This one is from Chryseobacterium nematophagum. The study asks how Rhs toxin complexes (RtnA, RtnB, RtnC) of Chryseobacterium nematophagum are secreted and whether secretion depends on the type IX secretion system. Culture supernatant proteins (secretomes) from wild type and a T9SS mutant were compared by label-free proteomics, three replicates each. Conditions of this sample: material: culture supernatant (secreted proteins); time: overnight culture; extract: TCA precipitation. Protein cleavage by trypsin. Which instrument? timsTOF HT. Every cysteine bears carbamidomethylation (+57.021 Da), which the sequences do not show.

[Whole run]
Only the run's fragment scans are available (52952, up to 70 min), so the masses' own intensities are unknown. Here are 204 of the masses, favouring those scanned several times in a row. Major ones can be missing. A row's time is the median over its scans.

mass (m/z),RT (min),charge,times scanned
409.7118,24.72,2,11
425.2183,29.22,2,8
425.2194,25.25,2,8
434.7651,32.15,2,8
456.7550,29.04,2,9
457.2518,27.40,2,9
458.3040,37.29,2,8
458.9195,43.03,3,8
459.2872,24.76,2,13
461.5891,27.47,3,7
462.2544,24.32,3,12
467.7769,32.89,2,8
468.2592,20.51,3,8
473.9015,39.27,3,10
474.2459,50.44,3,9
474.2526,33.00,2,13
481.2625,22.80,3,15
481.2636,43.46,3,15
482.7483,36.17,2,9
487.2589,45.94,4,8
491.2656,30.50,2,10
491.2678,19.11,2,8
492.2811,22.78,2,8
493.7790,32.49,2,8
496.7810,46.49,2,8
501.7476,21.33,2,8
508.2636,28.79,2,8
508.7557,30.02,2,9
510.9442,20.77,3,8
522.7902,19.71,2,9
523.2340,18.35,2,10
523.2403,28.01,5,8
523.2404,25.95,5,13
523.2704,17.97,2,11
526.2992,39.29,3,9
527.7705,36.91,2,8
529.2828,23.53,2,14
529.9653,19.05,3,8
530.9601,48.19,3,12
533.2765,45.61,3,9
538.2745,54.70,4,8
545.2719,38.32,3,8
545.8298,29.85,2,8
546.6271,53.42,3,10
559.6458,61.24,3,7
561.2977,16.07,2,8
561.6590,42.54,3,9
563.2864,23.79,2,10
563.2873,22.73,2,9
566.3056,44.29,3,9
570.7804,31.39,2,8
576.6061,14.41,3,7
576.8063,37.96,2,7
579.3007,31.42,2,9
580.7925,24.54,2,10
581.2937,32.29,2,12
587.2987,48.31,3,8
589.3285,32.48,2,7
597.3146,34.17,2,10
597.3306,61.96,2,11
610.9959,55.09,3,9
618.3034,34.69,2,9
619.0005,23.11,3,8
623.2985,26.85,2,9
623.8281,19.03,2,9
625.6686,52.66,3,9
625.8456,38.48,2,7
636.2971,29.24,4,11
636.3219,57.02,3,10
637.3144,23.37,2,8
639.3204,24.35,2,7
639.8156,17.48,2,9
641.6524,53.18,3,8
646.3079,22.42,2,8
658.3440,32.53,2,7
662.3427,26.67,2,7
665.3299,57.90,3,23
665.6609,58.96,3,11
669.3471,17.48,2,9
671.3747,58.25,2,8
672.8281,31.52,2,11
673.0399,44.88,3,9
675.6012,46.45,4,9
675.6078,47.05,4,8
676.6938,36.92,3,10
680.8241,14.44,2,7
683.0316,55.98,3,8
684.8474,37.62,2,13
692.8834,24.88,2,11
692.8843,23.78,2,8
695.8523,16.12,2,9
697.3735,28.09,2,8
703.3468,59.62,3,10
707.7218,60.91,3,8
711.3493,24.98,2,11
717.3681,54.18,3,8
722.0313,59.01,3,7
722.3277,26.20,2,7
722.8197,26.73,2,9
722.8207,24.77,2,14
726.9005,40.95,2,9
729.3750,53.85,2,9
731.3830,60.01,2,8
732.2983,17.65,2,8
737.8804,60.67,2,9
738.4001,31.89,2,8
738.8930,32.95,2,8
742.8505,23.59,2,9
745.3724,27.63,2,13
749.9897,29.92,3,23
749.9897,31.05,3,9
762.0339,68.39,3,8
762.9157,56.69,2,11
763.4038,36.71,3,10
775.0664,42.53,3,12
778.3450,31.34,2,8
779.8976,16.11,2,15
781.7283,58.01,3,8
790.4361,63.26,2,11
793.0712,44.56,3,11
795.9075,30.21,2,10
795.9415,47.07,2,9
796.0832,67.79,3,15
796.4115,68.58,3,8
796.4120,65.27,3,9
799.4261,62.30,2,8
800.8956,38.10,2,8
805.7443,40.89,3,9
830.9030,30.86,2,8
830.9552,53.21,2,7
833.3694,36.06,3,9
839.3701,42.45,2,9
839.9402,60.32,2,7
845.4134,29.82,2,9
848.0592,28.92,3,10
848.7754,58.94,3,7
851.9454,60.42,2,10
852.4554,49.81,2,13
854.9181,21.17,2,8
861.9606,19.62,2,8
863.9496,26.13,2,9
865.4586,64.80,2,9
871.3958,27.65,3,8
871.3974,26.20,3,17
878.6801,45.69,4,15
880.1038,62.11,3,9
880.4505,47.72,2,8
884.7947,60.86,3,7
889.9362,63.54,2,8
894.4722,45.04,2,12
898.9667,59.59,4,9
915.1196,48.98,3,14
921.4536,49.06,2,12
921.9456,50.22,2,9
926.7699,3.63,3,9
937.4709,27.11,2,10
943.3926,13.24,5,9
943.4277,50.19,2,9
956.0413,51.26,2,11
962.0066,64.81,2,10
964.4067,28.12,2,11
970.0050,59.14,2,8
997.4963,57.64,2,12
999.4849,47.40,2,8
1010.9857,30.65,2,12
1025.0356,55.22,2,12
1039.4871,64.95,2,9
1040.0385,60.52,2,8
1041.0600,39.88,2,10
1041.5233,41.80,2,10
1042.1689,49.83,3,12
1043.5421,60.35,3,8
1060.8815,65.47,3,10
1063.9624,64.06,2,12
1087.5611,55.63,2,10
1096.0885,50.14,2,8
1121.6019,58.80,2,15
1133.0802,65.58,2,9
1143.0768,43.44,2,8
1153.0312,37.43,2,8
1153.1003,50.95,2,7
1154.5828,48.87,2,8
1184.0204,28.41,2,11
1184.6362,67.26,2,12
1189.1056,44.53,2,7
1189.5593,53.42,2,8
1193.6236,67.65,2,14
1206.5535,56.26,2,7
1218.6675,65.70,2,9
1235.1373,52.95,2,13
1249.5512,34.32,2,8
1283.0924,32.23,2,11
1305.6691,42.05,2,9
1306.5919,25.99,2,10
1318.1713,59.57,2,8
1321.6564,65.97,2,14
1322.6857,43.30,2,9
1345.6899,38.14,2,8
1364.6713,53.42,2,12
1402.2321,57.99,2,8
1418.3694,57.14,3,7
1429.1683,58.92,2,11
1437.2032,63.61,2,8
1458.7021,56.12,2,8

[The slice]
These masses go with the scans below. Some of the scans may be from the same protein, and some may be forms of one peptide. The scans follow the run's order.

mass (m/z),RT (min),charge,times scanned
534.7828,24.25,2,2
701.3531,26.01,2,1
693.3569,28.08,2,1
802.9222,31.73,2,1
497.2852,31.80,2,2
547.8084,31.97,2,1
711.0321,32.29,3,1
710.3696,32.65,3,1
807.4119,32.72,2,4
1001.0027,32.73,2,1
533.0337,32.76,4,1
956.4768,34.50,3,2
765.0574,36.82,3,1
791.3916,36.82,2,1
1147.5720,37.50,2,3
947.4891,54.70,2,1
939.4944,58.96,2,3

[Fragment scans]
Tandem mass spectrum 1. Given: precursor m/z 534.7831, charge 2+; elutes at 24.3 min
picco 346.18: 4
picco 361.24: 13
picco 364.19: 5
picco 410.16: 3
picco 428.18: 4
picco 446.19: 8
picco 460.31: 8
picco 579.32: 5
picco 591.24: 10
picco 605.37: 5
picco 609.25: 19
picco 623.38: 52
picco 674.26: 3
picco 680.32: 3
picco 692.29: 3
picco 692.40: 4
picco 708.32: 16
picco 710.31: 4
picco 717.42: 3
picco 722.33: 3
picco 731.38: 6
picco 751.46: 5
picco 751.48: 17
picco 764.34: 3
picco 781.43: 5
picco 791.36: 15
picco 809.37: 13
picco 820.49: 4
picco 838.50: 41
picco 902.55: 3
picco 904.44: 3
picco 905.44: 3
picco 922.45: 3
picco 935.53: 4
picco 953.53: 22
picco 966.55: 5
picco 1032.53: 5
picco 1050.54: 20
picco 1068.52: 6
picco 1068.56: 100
Ion assignments:
346.18 int YVT-H2O
361.24 y3
364.19 int YVT
428.18 b4-H2O
446.19 b4
460.31 y4
591.24 b5-H2O
605.37 y5-H2O
609.25 b5
623.38 y5
680.32 a6
708.32 b6
751.48 y6
791.36 b7-H2O
809.37 b7
820.49 y7-H2O
838.50 y7
904.44 b8-H2O
922.45 b8
953.53 y8
1068.56 precursor
Peptide call: DDSKYVTIK - secure

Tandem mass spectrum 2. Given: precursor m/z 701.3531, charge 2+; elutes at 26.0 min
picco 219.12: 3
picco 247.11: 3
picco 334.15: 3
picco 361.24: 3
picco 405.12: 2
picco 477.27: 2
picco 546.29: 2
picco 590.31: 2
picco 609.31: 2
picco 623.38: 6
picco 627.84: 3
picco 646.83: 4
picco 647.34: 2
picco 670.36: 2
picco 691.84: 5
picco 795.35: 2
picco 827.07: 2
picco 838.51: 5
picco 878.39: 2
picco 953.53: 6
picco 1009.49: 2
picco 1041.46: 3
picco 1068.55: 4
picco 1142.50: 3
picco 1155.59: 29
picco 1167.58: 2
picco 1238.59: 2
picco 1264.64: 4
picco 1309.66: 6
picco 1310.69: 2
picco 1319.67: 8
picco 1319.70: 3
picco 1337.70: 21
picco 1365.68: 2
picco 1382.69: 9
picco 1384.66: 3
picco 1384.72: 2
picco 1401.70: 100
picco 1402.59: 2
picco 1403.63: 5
Compared with scan 1, the neutral mass is about 333.14 Da heavier. Shared peaks include that scan's y3, y5, y7 and y8. Shifted by that mass: scan 1's b6 to 1041.46 (b9 here), b7 to 1142.50 (b10 here).
Ion assignments:
219.12 a2
247.11 b2
334.15 b3
361.24 y3
405.12 int SDDS
477.27 y8 2+
623.38 y5
627.84 y11 2+
838.51 y7
878.39 b8-CH4SO
953.53 y8
1041.46 b9
1068.55 y9
1142.50 b10
1155.59 y10
1401.70 precursor
Peptide call: M[Oxidation]VSDDSKYVTIK - secure

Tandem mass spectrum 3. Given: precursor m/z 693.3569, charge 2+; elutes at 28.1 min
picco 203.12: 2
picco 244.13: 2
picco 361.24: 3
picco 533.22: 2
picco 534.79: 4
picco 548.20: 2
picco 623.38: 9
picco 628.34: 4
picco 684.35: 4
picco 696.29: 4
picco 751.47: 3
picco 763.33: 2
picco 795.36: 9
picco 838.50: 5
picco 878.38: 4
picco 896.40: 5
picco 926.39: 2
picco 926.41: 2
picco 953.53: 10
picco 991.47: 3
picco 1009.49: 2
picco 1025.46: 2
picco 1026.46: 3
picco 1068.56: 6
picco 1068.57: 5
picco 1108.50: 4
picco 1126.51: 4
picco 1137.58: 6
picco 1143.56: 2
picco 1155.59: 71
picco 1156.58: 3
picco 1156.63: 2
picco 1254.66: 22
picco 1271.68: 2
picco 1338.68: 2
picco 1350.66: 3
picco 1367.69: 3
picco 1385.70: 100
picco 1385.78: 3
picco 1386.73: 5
Against scan 2, the neutral mass is about 15.99 Da lighter. Recurring here: that scan's y3, y5, y7, y8, y9 and y10. Moved by the same mass: that scan's b9 to 1025.46, b10 to 1126.51.
Ion assignments:
203.12 a2
361.24 y3
534.79 y9 2+
548.20 b5
623.38 y5
684.35 precursor-H2O 2+
751.47 y6
763.33 b7
838.50 y7
926.39 b8
953.53 y8
1025.46 b9
1026.46 b9 isotope
1068.56 y9
1108.50 b10-H2O
1126.51 b10
1137.58 y10-H2O
1155.59 y10
1254.66 y11
1385.70 precursor
Peptide call: MVSDDSKYVTIK - secure

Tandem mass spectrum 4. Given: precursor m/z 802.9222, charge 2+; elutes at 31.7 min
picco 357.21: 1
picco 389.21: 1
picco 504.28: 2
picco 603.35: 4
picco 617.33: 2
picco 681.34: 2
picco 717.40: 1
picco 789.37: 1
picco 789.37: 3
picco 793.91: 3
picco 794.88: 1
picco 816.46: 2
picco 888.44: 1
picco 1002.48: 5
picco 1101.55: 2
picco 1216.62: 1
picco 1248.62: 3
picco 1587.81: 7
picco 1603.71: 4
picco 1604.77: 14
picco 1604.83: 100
Ion assignments:
357.21 b3
389.21 y4
504.28 b4
603.35 b5
617.33 y6
717.40 b6
789.37 y8
793.91 precursor-H2O 2+
816.46 b7
888.44 y9
1002.48 y10
1101.55 y11
1216.62 b11
1248.62 y12
1604.83 precursor
Peptide call: KEVFVNVGDEVANGK - secure

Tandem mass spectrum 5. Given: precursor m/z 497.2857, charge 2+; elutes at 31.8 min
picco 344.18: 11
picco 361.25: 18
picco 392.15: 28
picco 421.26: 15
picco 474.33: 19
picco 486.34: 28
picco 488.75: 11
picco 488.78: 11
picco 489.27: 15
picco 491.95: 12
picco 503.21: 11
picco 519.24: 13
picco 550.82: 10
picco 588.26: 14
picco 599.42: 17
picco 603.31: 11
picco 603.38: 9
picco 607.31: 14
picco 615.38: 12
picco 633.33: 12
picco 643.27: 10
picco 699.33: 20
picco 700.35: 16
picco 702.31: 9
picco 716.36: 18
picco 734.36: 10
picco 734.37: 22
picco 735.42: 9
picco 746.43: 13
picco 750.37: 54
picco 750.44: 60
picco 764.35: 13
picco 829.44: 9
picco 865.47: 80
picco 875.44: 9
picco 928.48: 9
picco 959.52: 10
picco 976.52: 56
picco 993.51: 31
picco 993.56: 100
Ion assignments:
344.18 int EIT
361.25 y3
392.15 int DFE
474.33 y4
503.21 b4-NH3
603.38 y5
633.33 b5
716.36 b6-H2O
734.37 b6
750.44 y6
829.44 b7-H2O
865.47 y7
993.56 precursor
Peptide call: KDFEITIK - secure

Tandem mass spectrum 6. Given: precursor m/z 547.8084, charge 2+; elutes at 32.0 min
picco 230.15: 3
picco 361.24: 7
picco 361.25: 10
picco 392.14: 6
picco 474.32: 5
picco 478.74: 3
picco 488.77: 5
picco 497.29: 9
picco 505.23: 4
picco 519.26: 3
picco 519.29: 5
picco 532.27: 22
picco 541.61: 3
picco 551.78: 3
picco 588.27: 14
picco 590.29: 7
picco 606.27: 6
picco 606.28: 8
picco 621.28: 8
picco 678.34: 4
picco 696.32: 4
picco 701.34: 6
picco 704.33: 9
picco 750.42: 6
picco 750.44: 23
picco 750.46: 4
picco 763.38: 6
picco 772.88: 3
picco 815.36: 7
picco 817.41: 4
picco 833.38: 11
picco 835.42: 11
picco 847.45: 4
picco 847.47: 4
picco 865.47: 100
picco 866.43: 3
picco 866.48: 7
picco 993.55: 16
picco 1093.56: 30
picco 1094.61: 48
Relative to scan 5, this peptide measures about 101.05 Da heavier. Recurring here: that scan's y3, y4, y6 and y7. Shifted by that mass: that scan's b6 to 835.42 (b7 here).
Ion assignments:
230.15 b2
361.25 y3
392.14 int DFE
474.32 y4
488.77 y8-NH3 2+
497.29 y8 2+
505.23 int DFEI
621.28 b5
750.44 y6
817.41 b7-H2O
835.42 b7
847.45 y7-H2O
865.47 y7
993.55 y8
1094.61 precursor
Peptide call: TKDFEITIK - secure

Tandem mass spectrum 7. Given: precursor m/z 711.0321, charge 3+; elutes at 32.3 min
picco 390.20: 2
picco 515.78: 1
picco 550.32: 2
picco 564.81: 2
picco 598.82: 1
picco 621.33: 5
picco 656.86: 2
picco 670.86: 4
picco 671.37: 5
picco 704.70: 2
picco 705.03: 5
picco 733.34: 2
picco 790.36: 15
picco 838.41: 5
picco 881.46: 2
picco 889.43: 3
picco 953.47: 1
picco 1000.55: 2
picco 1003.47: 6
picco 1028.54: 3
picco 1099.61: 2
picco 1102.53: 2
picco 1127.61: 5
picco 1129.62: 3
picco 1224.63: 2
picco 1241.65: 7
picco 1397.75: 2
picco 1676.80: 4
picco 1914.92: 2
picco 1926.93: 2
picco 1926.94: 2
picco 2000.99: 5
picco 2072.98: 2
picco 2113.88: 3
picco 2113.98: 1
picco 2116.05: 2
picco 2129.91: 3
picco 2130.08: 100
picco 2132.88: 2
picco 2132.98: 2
Ion assignments:
390.20 y4
621.33 b11 2+
670.86 b12 2+
704.70 precursor-H2O 3+
705.03 precursor-NH3 3+
733.34 y7
790.36 y8
881.46 b8
889.43 y9
1000.55 a9
1003.47 y10
1028.54 b9
1099.61 a10
1102.53 y11
1127.61 b10
1224.63 b11-NH3
1241.65 b11
1397.75 b13
1926.94 b18
2130.08 precursor
Peptide call: KPSPDKEVFVNVGDEVAN[Deamidated]GK with an M+1 precursor - probable

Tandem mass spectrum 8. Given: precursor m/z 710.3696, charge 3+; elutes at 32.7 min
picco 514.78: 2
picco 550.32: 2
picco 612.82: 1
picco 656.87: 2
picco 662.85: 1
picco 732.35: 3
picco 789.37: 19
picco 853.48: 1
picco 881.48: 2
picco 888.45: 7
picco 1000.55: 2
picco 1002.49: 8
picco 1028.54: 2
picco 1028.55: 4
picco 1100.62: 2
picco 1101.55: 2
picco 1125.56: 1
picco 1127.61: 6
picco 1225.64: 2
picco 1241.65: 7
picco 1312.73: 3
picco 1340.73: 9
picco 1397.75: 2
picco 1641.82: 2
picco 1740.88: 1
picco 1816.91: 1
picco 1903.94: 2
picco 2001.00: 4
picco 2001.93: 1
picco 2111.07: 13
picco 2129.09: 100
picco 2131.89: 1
Compared with scan 4, the neutral mass is about 524.26 Da heavier. Recurring here: scan 4's y8, y9, y10 and y11. Moved by the same mass: scan 4's b3 to 881.48 (b8 here), b4 to 1028.54 (b9 here), b5 to 1127.61 (b10 here), b6 to 1241.65 (b11 here), b7 to 1340.73 (b12 here).
Ion assignments:
514.78 b9 2+
612.82 b11-NH3 2+
732.35 y7
789.37 y8
853.48 a8
881.48 b8
888.45 y9
1000.55 a9
1002.49 y10
1028.54 b9
1101.55 y11
1127.61 b10
1241.65 b11
1312.73 a12
1340.73 b12
1397.75 b13
1641.82 b15
1740.88 b16
1816.91 y17
1903.94 y18
2001.00 y19
2129.09 precursor
Peptide call: KPSPDKEVFVNVGDEVANGK - secure

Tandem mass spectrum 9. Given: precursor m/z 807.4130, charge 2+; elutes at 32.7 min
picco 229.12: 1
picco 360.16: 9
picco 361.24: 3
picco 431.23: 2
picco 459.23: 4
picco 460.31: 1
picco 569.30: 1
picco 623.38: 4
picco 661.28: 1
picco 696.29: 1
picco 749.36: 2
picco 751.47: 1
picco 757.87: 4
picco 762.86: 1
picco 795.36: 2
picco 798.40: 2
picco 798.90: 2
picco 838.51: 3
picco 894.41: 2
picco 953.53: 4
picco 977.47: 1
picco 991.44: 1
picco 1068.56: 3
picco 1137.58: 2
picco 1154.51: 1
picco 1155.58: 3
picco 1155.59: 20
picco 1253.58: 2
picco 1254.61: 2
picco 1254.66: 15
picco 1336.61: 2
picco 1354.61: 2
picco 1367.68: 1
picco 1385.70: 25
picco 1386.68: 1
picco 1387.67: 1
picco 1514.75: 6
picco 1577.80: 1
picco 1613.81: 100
Compared with scan 3, this peptide measures about 228.11 Da heavier. Shared peaks include scan 3's y3, y5, y6, y7, y8, y9, y10 and y11. Moved by the same mass: scan 3's b7 to 991.44 (b9 here), b8 to 1154.51 (b10 here), b9 to 1253.58 (b11 here), b10 to 1354.61 (b12 here).
Ion assignments:
229.12 b2
360.16 b3
361.24 y3
431.23 a4
459.23 b4
460.31 y4
569.30 y10-H2O 2+
623.38 y5
661.28 b6
749.36 y13-NH3 2+
751.47 y6
757.87 y13 2+
798.40 precursor-H2O 2+
798.90 precursor-NH3 2+
838.51 y7
953.53 y8
991.44 b9
1068.56 y9
1137.58 y10-H2O
1154.51 b10
1155.59 y10
1253.58 b11
1254.66 y11
1336.61 b12-H2O
1354.61 b12
1367.68 y12-H2O
1385.70 y12
1514.75 y13
1613.81 precursor
Peptide call: VEMVSDDSKYVTIK - secure

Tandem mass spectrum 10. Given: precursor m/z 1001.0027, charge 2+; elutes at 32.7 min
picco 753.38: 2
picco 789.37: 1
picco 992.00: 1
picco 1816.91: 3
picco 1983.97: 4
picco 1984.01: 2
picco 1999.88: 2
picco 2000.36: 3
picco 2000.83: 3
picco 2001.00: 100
Compared with scan 8, the neutral mass is about 128.10 Da lighter. The peaks in common include scan 8's y8 and y17. Moved by the same mass: that scan's b8 to 753.38 (b7 here).
Ion assignments:
753.38 b7
789.37 y8
992.00 precursor-H2O 2+
1816.91 y17
2001.00 precursor
Peptide call: PSPDKEVFVNVGDEVANGK - uncertain

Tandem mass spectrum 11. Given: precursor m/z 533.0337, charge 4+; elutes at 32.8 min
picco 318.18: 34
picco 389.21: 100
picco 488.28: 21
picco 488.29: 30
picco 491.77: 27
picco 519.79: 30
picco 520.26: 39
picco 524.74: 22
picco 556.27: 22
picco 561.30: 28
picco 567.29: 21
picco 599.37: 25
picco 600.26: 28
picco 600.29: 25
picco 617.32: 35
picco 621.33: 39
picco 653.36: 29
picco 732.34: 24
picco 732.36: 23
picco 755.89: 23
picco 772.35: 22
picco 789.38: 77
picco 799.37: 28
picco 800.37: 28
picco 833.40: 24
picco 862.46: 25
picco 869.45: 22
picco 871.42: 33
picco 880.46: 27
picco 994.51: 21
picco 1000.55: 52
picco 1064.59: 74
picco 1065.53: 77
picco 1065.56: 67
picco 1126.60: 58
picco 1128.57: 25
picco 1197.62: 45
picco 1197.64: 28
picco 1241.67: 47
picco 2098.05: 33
The same neutral mass as scan 8, at another charge and at about the same time. Recurring here: that scan's b11, y7 and y8.
Ion assignments:
318.18 y3
389.21 y4
488.28 y5
600.29 y6-NH3
617.32 y6
621.33 b11 2+
653.36 b6
732.36 y7
772.35 y8-NH3
789.38 y8
871.42 y9-NH3
1241.67 b11
Peptide call: KPSPDKEVFVNVGDEVANGK - probable

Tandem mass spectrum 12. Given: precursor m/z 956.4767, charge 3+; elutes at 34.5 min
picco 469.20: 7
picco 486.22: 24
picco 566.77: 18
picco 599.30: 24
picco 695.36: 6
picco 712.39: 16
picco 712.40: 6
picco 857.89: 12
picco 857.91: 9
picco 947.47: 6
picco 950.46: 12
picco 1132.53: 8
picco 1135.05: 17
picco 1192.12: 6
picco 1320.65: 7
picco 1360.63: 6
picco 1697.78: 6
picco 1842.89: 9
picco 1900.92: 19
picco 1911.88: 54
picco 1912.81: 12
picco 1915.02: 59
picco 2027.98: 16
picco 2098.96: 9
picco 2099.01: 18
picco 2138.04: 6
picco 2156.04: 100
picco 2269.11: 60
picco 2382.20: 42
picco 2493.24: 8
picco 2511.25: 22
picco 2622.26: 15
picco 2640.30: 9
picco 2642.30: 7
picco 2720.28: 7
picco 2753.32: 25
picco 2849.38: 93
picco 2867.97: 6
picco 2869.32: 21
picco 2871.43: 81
Ion assignments:
469.20 b4-NH3
486.22 b4
566.77 y9 2+
599.30 b5
695.36 b6-NH3
712.39 b6
857.91 y14 2+
950.46 y16 2+
1132.53 y9
1135.05 y20 2+
1320.65 y23 2+
1360.63 y11
1697.78 y14-NH3
1842.89 y15
2027.98 y17
2099.01 y18
2138.04 y19-H2O
2156.04 y19
2269.11 y20
2382.20 y21
2493.24 y22-H2O
2511.25 y22
2622.26 y23-H2O
2640.30 y23
Peptide call: INEELIGAQGKPQEIDGYYRTDETK - secure

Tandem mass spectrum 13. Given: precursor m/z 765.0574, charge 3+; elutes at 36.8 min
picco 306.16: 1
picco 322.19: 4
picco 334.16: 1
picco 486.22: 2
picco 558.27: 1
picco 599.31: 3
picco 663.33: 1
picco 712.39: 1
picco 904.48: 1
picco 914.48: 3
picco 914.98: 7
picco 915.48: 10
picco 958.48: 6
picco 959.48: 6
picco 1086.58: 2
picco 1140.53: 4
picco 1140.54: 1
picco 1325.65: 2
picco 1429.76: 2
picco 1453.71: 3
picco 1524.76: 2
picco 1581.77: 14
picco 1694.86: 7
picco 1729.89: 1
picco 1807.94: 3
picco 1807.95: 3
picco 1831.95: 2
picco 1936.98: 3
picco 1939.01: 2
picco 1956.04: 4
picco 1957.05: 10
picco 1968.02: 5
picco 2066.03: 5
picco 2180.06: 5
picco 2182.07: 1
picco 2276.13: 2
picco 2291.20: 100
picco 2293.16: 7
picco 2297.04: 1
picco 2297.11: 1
Compared with scan 12, the neutral mass is about 574.26 Da lighter. Shared peaks include scan 12's b4, b5 and b6. Shifted by that mass, divided by the ion's charge: that scan's y9 to 558.27 (y4 here), y16 2+ to 663.33 (y11 2+ here), y17 to 1453.71 (y12 here), y18 to 1524.76 (y13 here), y19 to 1581.77 (y14 here).
Ion assignments:
486.22 b4
558.27 y4
599.31 b5
663.33 y11 2+
712.39 b6
904.48 y16 2+
1140.53 y9
1325.65 y11
1453.71 y12
1524.76 y13
1581.77 y14
1694.86 y15
1807.94 y16
1936.98 y17
2066.03 y18
2180.06 y19
2293.16 precursor
Peptide call: INEELIGAQGKPQEIDGYYR - secure

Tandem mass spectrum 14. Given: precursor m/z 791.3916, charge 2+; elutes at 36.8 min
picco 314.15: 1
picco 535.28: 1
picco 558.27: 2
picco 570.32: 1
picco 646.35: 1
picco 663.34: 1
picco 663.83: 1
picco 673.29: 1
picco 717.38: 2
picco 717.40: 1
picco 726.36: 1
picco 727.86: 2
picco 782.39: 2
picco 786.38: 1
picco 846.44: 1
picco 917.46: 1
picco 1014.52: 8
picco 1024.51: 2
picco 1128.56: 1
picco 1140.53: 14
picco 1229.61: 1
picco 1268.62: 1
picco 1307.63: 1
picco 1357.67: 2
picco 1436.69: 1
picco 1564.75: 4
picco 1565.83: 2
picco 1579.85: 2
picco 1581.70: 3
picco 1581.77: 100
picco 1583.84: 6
Against scan 13, the neutral mass is about 711.38 Da lighter. Shared peaks include scan 13's y4, y9 and y11 2+.
Ion assignments:
314.15 b4
558.27 y4
663.34 y11 2+
673.29 y5
782.39 precursor-H2O 2+
786.38 y6
1024.51 b10
1140.53 y9
1268.62 y10
1307.63 y11-H2O
1436.69 y12-NH3
1581.77 precursor
Peptide call: GAQGKPQEIDGYYR - probable

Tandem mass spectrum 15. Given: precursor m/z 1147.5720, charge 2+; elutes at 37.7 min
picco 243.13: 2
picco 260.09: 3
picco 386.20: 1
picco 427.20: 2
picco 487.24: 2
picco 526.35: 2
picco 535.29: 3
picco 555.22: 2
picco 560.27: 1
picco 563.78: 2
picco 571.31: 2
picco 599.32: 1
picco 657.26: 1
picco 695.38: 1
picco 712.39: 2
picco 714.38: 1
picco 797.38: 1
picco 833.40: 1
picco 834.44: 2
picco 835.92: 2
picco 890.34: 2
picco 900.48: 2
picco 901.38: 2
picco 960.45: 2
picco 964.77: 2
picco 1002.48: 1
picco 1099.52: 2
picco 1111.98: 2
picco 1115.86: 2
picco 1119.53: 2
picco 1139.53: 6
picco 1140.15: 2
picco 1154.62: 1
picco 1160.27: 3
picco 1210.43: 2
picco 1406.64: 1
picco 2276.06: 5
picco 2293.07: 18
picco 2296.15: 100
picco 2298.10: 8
Ion assignments: nothing assigned
Peptide call: not identified

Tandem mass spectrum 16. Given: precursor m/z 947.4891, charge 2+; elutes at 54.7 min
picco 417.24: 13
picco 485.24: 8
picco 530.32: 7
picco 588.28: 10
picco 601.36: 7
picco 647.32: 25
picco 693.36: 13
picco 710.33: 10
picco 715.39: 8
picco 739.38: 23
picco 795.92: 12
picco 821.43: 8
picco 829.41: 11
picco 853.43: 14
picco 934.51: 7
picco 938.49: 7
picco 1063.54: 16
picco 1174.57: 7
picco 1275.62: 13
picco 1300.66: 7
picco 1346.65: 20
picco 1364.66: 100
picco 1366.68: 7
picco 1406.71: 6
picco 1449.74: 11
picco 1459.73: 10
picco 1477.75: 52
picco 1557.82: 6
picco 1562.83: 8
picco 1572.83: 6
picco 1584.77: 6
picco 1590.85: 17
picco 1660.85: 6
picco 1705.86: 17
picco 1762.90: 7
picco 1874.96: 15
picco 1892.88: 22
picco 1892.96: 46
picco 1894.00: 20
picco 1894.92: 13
Ion assignments:
417.24 y4
530.32 y5
601.36 y6
647.32 b12 2+
710.33 b6
715.39 y7
739.38 b14 2+
795.92 b15 2+
853.43 b16 2+
938.49 precursor-H2O 2+
1275.62 b12-H2O
1300.66 b13-CH4SO
1346.65 b13-H2O
1364.66 b13
1459.73 b14-H2O
1477.75 b14
1562.83 a15
1572.83 b15-H2O
1590.85 b15
1705.86 b16
1762.90 b17
Peptide call: TYAAM[Oxidation]RPSATLNAIIDGI - probable

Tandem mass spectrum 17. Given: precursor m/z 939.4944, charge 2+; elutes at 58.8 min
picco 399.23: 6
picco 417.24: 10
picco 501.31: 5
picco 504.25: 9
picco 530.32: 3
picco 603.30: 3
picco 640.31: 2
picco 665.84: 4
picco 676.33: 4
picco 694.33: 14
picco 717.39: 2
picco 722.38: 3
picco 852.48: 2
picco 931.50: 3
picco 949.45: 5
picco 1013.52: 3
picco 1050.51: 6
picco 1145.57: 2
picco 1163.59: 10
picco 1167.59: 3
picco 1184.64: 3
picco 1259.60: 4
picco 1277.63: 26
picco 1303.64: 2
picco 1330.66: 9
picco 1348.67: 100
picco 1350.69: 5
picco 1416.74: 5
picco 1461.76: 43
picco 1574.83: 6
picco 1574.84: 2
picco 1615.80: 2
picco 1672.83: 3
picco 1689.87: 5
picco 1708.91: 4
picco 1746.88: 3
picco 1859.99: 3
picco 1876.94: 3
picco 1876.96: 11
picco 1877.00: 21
Compared with scan 16, this peptide measures about 15.99 Da lighter. Shared peaks include scan 16's y4 and y5. Shifted by that mass: that scan's b6 to 694.33, b13 to 1348.67, b14 to 1461.76, b15 to 1574.84, b16 to 1689.87.
Ion assignments:
399.23 y4-H2O
417.24 y4
530.32 y5
665.84 b13-H2O 2+
676.33 b6-H2O
694.33 b6
722.38 b14-H2O 2+
949.45 b9
1050.51 b10
1145.57 b11-H2O
1163.59 b11
1184.64 y12
1277.63 b12
1330.66 b13-H2O
1348.67 b13
1461.76 b14
1574.84 b15
1672.83 b16-NH3
1689.87 b16
1746.88 b17
Peptide call: TYAAMRPSATLNAIIDGI - secure

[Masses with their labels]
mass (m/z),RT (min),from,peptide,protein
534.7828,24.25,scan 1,DDSKYVTIK,accB
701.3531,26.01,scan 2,M[Oxidation]VSDDSKYVTIK,accB
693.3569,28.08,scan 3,MVSDDSKYVTIK,accB
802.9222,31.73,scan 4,KEVFVNVGDEVANGK,accB
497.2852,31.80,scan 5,KDFEITIK,accB
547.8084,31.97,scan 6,TKDFEITIK,accB
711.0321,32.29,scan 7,KPSPDKEVFVNVGDEVAN[Deamidated]GK with an M+1 precursor,accB
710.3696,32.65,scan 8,KPSPDKEVFVNVGDEVANGK,accB
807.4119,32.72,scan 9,VEMVSDDSKYVTIK,accB
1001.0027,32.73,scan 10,PSPDKEVFVNVGDEVANGK (uncertain),"accB, if the peptide is right"
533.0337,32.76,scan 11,KPSPDKEVFVNVGDEVANGK,accB
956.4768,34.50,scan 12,INEELIGAQGKPQEIDGYYRTDETK,Isocitrate dehydrogenase [NADP] (A0A3M7LB53)
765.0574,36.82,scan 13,INEELIGAQGKPQEIDGYYR,Isocitrate dehydrogenase [NADP] (A0A3M7LB53)
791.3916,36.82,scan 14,GAQGKPQEIDGYYR,Isocitrate dehydrogenase [NADP] (A0A3M7LB53)
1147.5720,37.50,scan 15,unknown,-
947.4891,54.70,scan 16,TYAAM[Oxidation]RPSATLNAIIDGI,Isocitrate dehydrogenase [NADP] (A0A3M7LB53)
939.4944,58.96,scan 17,TYAAMRPSATLNAIIDGI,Isocitrate dehydrogenase [NADP] (A0A3M7LB53)

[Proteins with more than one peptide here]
- Scans 1, 2, 3, 4, 5, 6, 7, 8, 9 and 11: 7 peptides of Biotin carboxyl carrier protein of acetyl-CoA carboxylase (accB, A0A3M7L821). These scans cover residues 25-33, 74-87 and 97-116 of its 161 residues. Scan 10 may belong here too.
- Scans 12, 13, 14, 16 and 17: 4 peptides of Isocitrate dehydrogenase [NADP] (D1632_09180, A0A3M7LB53). These scans cover residues 697-739 of its 739 residues.